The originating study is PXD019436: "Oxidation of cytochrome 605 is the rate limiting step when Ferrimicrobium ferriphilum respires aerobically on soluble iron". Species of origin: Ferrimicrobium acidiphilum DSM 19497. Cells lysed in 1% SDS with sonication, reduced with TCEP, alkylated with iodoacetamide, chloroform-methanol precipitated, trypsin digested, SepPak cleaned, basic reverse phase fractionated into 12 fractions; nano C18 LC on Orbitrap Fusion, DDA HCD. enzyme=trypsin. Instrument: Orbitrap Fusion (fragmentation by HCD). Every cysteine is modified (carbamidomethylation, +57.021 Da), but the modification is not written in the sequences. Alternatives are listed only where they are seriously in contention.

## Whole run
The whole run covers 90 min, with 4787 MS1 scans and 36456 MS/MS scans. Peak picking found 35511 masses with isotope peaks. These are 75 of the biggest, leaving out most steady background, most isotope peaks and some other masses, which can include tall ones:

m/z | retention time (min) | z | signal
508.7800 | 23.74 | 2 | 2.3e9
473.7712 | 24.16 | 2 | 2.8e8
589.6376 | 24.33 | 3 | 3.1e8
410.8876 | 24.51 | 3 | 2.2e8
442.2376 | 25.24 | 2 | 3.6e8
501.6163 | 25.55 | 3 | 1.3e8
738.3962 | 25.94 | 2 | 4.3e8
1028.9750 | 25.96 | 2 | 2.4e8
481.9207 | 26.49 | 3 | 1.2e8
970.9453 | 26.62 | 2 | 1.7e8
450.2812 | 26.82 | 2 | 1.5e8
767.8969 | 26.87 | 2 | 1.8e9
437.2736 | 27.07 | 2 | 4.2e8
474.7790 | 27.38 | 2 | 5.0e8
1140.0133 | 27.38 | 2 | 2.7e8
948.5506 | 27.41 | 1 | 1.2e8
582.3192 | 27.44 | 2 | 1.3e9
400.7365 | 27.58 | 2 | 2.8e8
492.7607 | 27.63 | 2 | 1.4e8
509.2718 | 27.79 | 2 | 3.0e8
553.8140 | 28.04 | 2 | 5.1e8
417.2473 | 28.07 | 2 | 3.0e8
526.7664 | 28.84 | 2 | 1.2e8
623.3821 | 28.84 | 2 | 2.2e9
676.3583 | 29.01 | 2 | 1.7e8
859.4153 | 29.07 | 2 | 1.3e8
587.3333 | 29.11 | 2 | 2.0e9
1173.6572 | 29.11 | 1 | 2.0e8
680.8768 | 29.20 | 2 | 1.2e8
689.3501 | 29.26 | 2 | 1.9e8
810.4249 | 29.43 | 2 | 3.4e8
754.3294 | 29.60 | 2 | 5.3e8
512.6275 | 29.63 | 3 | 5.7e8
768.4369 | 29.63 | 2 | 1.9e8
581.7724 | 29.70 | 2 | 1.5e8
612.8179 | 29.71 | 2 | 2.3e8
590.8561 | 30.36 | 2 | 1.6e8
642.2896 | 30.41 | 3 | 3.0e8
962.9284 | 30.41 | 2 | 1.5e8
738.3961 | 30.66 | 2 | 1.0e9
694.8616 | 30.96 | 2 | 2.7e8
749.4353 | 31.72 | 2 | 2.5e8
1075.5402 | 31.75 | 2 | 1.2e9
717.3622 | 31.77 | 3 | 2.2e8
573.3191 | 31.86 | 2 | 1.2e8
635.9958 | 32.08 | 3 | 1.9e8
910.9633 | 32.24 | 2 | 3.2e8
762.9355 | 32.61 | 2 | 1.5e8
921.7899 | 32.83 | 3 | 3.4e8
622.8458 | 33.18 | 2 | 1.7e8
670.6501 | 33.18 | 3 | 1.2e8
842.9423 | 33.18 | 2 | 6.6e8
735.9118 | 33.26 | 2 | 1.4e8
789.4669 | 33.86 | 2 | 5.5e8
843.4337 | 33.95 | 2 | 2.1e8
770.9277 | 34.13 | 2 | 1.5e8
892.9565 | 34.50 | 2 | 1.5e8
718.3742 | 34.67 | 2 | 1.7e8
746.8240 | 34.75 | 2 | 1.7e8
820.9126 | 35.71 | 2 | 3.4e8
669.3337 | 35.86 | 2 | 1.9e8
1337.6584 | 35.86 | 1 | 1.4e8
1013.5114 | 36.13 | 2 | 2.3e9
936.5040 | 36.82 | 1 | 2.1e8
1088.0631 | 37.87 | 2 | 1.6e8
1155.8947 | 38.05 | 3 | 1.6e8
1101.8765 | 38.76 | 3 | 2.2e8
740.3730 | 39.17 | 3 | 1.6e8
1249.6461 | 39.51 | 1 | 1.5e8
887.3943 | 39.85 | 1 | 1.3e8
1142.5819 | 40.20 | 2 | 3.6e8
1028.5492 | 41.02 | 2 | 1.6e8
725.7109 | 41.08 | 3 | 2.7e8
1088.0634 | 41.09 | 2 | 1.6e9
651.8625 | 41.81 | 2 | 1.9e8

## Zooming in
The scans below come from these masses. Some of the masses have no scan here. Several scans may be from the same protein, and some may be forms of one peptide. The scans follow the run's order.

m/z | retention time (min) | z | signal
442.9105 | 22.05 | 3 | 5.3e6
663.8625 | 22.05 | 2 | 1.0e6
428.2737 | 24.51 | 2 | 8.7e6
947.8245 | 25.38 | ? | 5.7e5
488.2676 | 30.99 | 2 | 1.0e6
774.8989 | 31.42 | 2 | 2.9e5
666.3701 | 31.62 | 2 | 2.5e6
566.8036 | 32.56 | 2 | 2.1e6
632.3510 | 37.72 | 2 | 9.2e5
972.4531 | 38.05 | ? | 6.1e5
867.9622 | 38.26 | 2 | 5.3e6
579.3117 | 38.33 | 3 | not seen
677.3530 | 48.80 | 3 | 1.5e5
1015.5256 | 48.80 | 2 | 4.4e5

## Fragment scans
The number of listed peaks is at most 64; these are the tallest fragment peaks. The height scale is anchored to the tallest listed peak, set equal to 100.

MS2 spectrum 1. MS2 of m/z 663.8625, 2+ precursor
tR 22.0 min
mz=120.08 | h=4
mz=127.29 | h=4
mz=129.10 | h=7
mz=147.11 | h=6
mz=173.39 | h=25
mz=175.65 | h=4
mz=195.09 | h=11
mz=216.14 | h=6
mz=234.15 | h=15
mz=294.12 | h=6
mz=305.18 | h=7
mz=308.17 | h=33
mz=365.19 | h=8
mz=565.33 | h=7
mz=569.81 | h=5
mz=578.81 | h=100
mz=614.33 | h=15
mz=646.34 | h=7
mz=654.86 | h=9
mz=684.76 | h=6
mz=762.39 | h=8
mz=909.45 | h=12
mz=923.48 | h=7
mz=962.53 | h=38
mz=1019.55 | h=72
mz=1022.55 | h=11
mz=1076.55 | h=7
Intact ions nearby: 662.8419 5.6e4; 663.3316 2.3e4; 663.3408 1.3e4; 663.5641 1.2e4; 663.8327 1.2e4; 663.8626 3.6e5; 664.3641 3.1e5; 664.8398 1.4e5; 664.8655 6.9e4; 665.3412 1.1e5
Proposed peptide: VAHGPTQAFLASK (99%)
Assigned peaks: imm(F) at 120.08, y1-H2O at 129.10, y1 at 147.11, internal HG at 195.09, y2-H2O at 216.14, y2 at 234.15, y3 at 305.18, b3 at 308.17, b4 at 365.19, y5 at 565.33, y11-H2O++ at 569.81, y11++ at 578.81, y12++ at 614.33, parent-H2O++ at 654.86, b8 at 762.39, b9 at 909.45, y9 at 962.53, y10 at 1019.55, b10 at 1022.55, b11-NH3 at 1076.55

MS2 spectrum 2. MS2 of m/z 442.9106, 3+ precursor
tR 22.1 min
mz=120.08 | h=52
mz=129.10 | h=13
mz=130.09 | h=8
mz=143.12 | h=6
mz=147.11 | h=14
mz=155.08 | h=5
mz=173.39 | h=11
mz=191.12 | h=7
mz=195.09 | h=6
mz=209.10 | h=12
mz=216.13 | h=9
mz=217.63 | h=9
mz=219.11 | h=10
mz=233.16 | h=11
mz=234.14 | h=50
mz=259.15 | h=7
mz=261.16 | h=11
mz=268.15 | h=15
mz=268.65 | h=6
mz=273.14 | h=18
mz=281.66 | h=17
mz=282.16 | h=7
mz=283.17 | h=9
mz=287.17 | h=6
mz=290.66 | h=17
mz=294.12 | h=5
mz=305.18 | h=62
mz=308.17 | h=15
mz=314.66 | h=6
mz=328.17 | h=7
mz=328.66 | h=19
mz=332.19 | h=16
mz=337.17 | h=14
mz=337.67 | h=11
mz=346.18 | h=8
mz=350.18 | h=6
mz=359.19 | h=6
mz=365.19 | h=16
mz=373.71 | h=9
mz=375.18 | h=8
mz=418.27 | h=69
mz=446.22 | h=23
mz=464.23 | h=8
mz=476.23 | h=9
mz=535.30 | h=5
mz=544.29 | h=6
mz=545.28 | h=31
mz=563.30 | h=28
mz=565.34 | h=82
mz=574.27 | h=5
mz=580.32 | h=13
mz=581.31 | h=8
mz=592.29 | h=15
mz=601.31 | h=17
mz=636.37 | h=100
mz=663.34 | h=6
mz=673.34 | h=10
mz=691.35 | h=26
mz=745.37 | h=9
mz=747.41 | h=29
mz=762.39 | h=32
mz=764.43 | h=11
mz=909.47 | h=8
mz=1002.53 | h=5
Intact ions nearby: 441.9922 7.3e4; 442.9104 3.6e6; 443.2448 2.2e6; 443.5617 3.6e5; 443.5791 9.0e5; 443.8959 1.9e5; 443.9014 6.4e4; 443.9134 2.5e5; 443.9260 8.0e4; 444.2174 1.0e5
Same neutral mass as scan 1, in a different charge state and at about the same time. Shared peaks include scan 1's b3, b4, b8, b9, y1, y2, y3 and y5.
Proposed peptide: VAHGPTQAFLASK (99%)
Assigned peaks: imm(F) at 120.08, y1-H2O at 129.10, y1-NH3 at 130.09, a2 at 143.12, y1 at 147.11, internal GP at 155.08, internal AF-CO at 191.12, internal HG at 195.09, internal AH at 209.10, y2-H2O at 216.13, internal AF at 219.11, internal FL-CO at 233.16, y2 at 234.14, internal FL at 261.16, b6-H2O++ at 273.14, b6++ at 282.16, y5++ at 283.17, y3-H2O at 287.17, y3 at 305.18, b3 at 308.17, internal AFL at 332.19, b7-H2O++ at 337.17, b7-NH3++ at 337.67, b7++ at 346.18, b4 at 365.19, y7-H2O++ at 373.71, y4 at 418.27, a6 at 535.30, b6-H2O at 545.28, b6 at 563.30, y5 at 565.34, y6 at 636.37, b7-H2O at 673.34, b7 at 691.35, b8-NH3 at 745.37, y7-NH3 at 747.41, b8 at 762.39, y7 at 764.43, b9 at 909.47, y10-NH3 at 1002.53

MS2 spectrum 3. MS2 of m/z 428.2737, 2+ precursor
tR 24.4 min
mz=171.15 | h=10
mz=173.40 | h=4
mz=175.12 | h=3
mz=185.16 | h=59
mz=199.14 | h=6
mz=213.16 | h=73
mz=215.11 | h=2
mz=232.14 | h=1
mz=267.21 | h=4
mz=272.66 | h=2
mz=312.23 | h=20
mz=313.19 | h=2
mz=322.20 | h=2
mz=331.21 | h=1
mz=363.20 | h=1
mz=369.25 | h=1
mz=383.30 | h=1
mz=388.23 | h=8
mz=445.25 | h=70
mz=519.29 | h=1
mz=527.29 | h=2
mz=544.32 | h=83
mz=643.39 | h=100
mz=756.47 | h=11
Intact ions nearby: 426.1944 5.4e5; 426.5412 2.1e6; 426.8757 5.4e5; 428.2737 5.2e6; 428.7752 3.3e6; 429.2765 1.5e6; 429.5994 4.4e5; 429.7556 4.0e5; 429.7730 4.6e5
Proposed peptide: VLVVGGVGR (99%)
Assigned peaks: internal VV-CO at 171.15, y1 at 175.12, a2 at 185.16, internal VV at 199.14, b2 at 213.16, y2-NH3 at 215.11, y2 at 232.14, y6++ at 272.66, b3 at 312.23, internal VVGG at 313.19, y7++ at 322.20, y3 at 331.21, internal LVVG at 369.25, y4 at 388.23, y5 at 445.25, y6-NH3 at 527.29, y6 at 544.32, y7 at 643.39, y8 at 756.47

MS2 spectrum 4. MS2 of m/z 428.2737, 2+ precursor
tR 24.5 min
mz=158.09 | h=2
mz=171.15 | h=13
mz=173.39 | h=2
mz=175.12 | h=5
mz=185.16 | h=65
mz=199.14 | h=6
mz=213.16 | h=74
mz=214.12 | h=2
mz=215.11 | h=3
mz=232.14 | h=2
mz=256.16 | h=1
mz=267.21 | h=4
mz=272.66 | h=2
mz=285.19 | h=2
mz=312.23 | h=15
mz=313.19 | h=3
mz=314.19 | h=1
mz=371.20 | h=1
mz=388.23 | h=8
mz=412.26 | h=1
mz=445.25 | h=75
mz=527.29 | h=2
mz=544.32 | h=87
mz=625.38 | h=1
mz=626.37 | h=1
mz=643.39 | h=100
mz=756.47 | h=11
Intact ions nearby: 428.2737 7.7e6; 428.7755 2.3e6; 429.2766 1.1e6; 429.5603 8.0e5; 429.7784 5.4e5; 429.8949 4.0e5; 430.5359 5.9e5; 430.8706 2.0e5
The same precursor as scan 3 and at about the same time. Recurring here: that scan's y1, y2, y4, y5, y6, y6++, y7 and y8.
Proposed peptide: VLVVGGVGR (99%)
Assigned peaks: y1-NH3 at 158.09, internal VV-CO at 171.15, y1 at 175.12, a2 at 185.16, internal VV at 199.14, b2 at 213.16, internal VGG at 214.12, y2-NH3 at 215.11, y2 at 232.14, internal VVG at 256.16, y6++ at 272.66, b3 at 312.23, internal VVGG at 313.19, y3-NH3 at 314.19, y4-NH3 at 371.20, y4 at 388.23, y5 at 445.25, y6-NH3 at 527.29, y6 at 544.32, y7-NH3 at 626.37, y7 at 643.39, y8 at 756.47

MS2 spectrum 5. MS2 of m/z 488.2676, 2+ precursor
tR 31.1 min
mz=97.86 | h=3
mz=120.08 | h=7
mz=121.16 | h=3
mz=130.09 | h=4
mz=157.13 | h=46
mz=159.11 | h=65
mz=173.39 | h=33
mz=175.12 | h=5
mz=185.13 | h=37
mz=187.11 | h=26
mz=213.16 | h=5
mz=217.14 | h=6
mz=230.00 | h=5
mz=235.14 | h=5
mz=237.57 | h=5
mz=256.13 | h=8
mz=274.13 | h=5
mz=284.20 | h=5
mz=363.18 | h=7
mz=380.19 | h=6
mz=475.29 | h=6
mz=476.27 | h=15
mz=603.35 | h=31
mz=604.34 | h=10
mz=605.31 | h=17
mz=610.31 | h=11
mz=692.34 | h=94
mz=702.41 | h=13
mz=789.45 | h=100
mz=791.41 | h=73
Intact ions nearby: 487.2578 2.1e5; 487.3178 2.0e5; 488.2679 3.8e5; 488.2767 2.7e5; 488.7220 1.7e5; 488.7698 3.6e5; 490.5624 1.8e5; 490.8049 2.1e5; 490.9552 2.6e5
Proposed peptide: ALVSELMGR (99%)
Assigned peaks: a2 at 157.13, internal VS-CO at 159.11, y1 at 175.12, b2 at 185.13, internal VS at 187.11, b3 at 284.20, y3 at 363.18, y4 at 476.27, y5 at 605.31, y6 at 692.34, y7 at 791.41

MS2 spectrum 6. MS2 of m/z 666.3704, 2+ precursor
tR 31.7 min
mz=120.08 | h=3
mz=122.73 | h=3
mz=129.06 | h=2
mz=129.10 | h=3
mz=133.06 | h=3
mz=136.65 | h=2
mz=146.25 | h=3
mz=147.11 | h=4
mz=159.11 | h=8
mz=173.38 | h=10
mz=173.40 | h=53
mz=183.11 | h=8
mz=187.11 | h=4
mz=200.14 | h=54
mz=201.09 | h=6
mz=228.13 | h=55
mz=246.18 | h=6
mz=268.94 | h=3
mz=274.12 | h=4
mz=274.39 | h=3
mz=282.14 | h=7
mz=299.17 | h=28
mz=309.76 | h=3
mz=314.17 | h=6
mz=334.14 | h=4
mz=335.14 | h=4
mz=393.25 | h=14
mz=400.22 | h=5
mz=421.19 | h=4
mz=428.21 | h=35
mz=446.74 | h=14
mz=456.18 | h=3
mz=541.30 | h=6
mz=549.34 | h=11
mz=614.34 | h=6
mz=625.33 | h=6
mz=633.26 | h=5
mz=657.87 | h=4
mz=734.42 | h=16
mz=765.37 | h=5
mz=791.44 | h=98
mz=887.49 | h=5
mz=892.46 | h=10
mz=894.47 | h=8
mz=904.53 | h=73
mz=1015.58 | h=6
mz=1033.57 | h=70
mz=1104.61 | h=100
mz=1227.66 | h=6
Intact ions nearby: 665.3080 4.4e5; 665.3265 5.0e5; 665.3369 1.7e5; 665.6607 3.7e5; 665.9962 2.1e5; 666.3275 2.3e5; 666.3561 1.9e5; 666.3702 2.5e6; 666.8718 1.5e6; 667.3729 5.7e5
Proposed peptide: NLAEIGGQGVFVK (99%)
Assigned peaks: imm(F) at 120.08, y1-H2O at 129.10, y1 at 147.11, a2 at 200.14, internal AE at 201.09, b2 at 228.13, y2 at 246.18, b3-NH3 at 282.14, b3 at 299.17, internal LAE at 314.17, y3 at 393.25, a4 at 400.22, b4 at 428.21, b5 at 541.30, y5 at 549.34, y7 at 734.42, y8 at 791.44, y9 at 904.53, y10 at 1033.57, y11 at 1104.61

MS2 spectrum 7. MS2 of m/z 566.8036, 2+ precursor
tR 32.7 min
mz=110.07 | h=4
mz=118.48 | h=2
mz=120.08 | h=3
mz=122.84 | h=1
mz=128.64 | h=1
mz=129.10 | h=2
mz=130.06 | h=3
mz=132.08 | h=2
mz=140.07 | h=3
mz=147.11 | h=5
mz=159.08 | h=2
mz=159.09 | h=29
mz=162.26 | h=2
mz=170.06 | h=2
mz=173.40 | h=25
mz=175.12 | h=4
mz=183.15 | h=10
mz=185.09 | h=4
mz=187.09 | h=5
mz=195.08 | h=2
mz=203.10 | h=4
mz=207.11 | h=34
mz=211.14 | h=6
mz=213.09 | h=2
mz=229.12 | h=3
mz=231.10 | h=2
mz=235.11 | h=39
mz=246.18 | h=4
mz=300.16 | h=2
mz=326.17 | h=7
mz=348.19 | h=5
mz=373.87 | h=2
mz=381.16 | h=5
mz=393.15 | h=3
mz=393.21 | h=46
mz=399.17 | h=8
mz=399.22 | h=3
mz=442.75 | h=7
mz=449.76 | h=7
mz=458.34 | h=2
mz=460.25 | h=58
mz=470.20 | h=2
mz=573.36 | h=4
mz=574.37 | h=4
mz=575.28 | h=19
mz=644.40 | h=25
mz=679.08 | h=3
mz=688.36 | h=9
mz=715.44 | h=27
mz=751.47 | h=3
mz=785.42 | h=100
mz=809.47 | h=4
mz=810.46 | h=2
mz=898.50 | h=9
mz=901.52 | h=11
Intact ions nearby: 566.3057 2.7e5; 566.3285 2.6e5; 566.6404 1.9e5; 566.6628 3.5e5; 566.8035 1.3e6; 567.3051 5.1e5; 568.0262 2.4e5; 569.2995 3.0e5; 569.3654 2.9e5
Proposed peptide: SFLPIDPSTR (99%)
Assigned peaks: imm(F) at 120.08, y1 at 175.12, internal LP-CO at 183.15, internal PS at 185.09, a2 at 207.11, internal LP at 211.14, internal DP at 213.09, internal ID at 229.12, b2 at 235.11, internal PID at 326.17, b3 at 348.19, y7++ at 393.21, y8++ at 449.76, y4 at 460.25, y5 at 575.28, y6 at 688.36, y7 at 785.42, y8 at 898.50
Likely co-fragmented peptide: ETWAADLVVK, charge 2, m/z 566.31; its peaks: y1 at 147.11, b2 at 231.10, y2 at 246.18, y5 at 573.36, y6 at 644.40, y7 at 715.44, y8 at 901.52

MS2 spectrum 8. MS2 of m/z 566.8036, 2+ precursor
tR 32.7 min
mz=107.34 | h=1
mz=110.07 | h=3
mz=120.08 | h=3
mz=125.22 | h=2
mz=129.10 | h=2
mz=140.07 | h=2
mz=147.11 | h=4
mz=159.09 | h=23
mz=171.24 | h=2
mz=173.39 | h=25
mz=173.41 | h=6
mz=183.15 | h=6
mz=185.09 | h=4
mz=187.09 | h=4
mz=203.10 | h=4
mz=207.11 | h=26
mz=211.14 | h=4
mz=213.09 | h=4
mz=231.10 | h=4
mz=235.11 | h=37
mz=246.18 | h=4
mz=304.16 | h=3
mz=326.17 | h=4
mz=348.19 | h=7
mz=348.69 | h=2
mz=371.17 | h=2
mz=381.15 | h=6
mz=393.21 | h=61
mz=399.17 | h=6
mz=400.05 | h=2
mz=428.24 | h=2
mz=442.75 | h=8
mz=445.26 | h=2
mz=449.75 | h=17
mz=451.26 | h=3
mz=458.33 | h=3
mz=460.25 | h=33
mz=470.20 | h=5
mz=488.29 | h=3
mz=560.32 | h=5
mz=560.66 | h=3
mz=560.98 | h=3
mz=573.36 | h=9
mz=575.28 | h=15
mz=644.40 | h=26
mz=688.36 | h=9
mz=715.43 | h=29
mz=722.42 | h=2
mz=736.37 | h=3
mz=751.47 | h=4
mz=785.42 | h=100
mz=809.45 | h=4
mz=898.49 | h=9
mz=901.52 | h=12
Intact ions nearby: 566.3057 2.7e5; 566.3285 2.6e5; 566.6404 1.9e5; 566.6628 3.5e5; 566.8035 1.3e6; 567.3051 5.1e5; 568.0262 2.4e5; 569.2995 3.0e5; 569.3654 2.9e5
Same precursor as scan 7 and at about the same time. The peaks in common include scan 7's b3, y4, y5, y6, y7, y7++, y8 and y8++.
Proposed peptide: SFLPIDPSTR (99%)
Assigned peaks: imm(F) at 120.08, internal LP-CO at 183.15, internal PS at 185.09, a2 at 207.11, internal LP at 211.14, internal DP at 213.09, b2 at 235.11, internal PID at 326.17, b3 at 348.19, y7++ at 393.21, y8++ at 449.75, y4 at 460.25, y5 at 575.28, y6 at 688.36, y7 at 785.42, y8 at 898.49
Likely co-fragmented peptide: ETWAADLVVK, charge 2, m/z 566.31; its peaks: y1 at 147.11, b2 at 231.10, y2 at 246.18, y4 at 458.33, y5 at 573.36, y6 at 644.40, y7 at 715.43, y8 at 901.52

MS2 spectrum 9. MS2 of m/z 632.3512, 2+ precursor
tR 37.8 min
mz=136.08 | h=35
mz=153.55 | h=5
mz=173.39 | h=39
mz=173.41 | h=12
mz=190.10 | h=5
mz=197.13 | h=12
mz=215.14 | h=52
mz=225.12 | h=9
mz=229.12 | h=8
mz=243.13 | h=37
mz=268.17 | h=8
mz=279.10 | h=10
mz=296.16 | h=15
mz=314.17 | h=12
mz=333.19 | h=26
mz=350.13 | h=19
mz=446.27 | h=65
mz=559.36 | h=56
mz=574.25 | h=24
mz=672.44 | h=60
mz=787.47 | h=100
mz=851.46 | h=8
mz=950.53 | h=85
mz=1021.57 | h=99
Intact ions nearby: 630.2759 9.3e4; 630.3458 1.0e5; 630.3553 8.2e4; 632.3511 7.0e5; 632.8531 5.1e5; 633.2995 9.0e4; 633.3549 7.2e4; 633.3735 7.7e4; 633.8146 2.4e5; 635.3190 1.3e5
Proposed peptide: ELAYDLILTGR (99%)
Assigned peaks: imm(Y) at 136.08, a2 at 215.14, b2-H2O at 225.12, internal DL at 229.12, b2 at 243.13, internal YD at 279.10, b3-H2O at 296.16, b3 at 314.17, y3 at 333.19, internal AYD at 350.13, y4 at 446.27, y5 at 559.36, b5-H2O at 574.25, y6 at 672.44, y7 at 787.47, y8 at 950.53, y9 at 1021.57

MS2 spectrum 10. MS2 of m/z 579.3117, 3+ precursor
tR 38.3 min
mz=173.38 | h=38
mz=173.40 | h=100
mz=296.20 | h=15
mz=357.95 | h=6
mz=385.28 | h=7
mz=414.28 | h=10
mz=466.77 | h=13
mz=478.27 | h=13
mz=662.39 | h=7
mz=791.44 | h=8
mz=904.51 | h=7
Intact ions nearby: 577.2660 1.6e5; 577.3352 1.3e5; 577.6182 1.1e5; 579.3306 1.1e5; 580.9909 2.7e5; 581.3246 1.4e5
Proposed peptide: ASEILSETLELAPYAK at M+1 (90%)
Assigned peaks: y4 at 478.27, y6 at 662.39, y7 at 791.44, y8 at 904.51

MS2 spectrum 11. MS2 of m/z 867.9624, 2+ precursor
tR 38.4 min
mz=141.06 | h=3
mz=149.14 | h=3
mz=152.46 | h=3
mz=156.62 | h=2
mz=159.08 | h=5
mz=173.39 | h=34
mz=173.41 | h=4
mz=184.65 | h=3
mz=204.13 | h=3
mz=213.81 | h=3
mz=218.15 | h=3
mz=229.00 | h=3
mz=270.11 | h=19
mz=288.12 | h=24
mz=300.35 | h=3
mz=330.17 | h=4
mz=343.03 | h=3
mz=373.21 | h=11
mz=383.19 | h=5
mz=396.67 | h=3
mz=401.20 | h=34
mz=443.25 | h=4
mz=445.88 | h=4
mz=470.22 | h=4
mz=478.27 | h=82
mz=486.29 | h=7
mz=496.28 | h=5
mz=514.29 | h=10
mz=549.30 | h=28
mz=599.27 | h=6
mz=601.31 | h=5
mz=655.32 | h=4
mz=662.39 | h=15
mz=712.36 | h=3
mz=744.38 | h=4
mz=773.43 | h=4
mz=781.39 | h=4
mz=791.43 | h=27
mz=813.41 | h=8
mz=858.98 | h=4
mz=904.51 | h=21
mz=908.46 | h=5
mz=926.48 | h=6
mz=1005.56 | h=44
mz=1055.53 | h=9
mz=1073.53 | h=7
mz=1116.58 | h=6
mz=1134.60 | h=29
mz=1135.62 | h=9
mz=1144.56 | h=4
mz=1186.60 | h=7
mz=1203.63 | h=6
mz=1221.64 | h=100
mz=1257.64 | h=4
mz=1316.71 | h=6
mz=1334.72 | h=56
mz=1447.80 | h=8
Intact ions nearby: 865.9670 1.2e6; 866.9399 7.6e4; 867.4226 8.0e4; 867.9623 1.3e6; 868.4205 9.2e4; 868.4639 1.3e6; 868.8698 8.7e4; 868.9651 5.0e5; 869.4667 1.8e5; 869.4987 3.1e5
Proposed peptide: ASEILSETLELAPYAK (99%)
Assigned peaks: b2-H2O at 141.06, b2 at 159.08, y2 at 218.15, b3-H2O at 270.11, b3 at 288.12, internal SEI at 330.17, a4 at 373.21, b4-H2O at 383.19, b4 at 401.20, internal SEIL at 443.25, y4 at 478.27, a5 at 486.29, b5-H2O at 496.28, b5 at 514.29, y5 at 549.30, b6 at 601.31, y6 at 662.39, b7-H2O at 712.36, y7 at 791.43, b8-H2O at 813.41, y8 at 904.51, b9-H2O at 926.48, y9 at 1005.56, b10-H2O at 1055.53, b10 at 1073.53, y10-H2O at 1116.58, y10 at 1134.60, y11-H2O at 1203.63, y11 at 1221.64, y12-H2O at 1316.71, y12 at 1334.72, y13 at 1447.80

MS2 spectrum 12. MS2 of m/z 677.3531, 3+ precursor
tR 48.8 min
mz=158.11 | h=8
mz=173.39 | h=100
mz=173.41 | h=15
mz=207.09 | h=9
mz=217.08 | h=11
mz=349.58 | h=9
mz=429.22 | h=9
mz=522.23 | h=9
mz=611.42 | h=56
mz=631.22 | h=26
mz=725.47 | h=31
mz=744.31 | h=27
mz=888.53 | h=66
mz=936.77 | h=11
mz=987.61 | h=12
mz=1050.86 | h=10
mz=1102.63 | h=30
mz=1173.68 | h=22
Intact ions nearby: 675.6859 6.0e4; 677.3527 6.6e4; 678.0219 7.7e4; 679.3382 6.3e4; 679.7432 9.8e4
Proposed peptide: DEDAEAILADVYNPLILR (90%)
Assigned peaks: a2 at 217.08, y5 at 611.42, b6 at 631.22, y6 at 725.47, b7 at 744.31, y7 at 888.53, y8 at 987.61, y9 at 1102.63, y10 at 1173.68

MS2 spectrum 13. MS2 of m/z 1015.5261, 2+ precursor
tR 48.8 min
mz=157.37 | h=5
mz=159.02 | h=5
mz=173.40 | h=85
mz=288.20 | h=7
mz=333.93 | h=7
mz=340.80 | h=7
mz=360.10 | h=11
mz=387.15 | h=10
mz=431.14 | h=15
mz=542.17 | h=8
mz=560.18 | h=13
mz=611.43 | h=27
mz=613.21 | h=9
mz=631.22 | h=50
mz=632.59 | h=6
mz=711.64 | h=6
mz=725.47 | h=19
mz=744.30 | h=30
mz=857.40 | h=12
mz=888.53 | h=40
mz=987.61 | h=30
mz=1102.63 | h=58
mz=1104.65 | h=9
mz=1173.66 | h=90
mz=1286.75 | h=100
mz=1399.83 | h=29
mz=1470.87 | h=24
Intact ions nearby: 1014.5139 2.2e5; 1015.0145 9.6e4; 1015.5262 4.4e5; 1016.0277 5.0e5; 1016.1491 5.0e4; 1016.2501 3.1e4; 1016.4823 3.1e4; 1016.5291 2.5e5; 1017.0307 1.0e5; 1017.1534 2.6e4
Same neutral mass as scan 12, at another charge and at about the same time. Shared peaks include scan 12's b6, b7, y5, y6, y7, y8, y9 and y10.
Proposed peptide: DEDAEAILADVYNPLILR (99%)
Assigned peaks: y2 at 288.20, b3 at 360.10, internal DAEA at 387.15, b4 at 431.14, b5-H2O at 542.17, b5 at 560.18, y5 at 611.43, b6-H2O at 613.21, b6 at 631.22, y6 at 725.47, b7 at 744.30, b8 at 857.40, y7 at 888.53, y8 at 987.61, y9 at 1102.63, y10 at 1173.66, y11 at 1286.75, y12 at 1399.83, y13 at 1470.87

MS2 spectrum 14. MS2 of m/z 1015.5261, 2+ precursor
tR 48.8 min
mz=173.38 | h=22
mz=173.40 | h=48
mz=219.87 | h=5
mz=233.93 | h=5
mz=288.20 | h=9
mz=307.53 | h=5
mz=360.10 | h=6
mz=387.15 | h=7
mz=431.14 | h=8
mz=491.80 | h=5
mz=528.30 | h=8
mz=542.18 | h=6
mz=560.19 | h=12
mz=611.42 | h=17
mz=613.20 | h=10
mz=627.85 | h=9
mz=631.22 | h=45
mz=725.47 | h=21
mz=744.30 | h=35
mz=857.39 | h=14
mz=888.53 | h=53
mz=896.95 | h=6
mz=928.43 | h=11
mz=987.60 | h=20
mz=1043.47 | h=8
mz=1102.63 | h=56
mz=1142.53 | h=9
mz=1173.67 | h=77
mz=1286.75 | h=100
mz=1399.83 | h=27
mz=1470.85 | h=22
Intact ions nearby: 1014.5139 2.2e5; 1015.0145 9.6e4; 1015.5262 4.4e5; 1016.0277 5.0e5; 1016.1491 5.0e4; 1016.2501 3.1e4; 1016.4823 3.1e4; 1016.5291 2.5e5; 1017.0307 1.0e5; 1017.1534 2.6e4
Same precursor as scan 13 and at about the same time. The peaks in common include that scan's y5, y6, y7, y8, y9, y10, y11 and y12.
Proposed peptide: DEDAEAILADVYNPLILR (99%)
Assigned peaks: y2 at 288.20, b3 at 360.10, internal DAEA at 387.15, b4 at 431.14, b5-H2O at 542.18, b5 at 560.19, y5 at 611.42, b6-H2O at 613.20, b6 at 631.22, y6 at 725.47, b7 at 744.30, b8 at 857.39, y7 at 888.53, b9 at 928.43, y8 at 987.60, b10 at 1043.47, y9 at 1102.63, b11 at 1142.53, y10 at 1173.67, y11 at 1286.75, y12 at 1399.83

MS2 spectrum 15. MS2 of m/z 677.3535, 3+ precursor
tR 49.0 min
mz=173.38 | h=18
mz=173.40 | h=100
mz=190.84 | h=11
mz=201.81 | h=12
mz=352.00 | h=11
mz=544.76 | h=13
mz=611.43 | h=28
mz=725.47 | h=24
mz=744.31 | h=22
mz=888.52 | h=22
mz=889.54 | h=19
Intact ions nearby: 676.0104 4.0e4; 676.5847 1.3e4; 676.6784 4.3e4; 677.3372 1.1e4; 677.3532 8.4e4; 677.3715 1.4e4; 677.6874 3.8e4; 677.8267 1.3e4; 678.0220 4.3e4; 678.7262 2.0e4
The same neutral mass as scan 13, at another charge and at about the same time. Recurring here: that scan's b7, y5, y6 and y7.
Proposed peptide: DEDAEAILADVYNPLILR (60%) / another sequence or form (40%)
Assigned peaks: y5 at 611.43, y6 at 725.47, b7 at 744.31, y7 at 888.52

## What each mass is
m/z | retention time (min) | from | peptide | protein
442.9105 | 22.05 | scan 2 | VAHGPTQAFLASK | paaG1
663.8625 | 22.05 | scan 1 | VAHGPTQAFLASK | paaG1
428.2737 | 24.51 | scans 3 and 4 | VLVVGGVGR | paaG1
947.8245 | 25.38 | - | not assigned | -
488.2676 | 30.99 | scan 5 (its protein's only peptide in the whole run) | ALVSELMGR | ubiG1 (rests on one peptide)
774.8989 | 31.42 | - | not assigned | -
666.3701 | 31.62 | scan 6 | NLAEIGGQGVFVK | hemC
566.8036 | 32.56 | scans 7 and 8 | SFLPIDPSTR | thrC
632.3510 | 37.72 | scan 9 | ELAYDLILTGR | acrB
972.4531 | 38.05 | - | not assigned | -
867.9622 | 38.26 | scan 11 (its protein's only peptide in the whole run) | ASEILSETLELAPYAK | Amidohydrolase (A0A0D8FWB9) (rests on one peptide)
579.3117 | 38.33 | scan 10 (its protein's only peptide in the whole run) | ASEILSETLELAPYAK at M+1 | Amidohydrolase (A0A0D8FWB9) (rests on one peptide)
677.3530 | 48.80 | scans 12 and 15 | DEDAEAILADVYNPLILR | paaG1
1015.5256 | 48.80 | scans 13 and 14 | DEDAEAILADVYNPLILR | paaG1

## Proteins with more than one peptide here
- Scans 1, 2, 3, 4, 12, 13 and 14: 3 peptides of 1,2-epoxyphenylacetyl-CoA isomerase (paaG1, A0A0D8FU83). These scans cover residues 61-69, 84-101 and 207-219 of its 268 residues. Scan 15 may belong here too.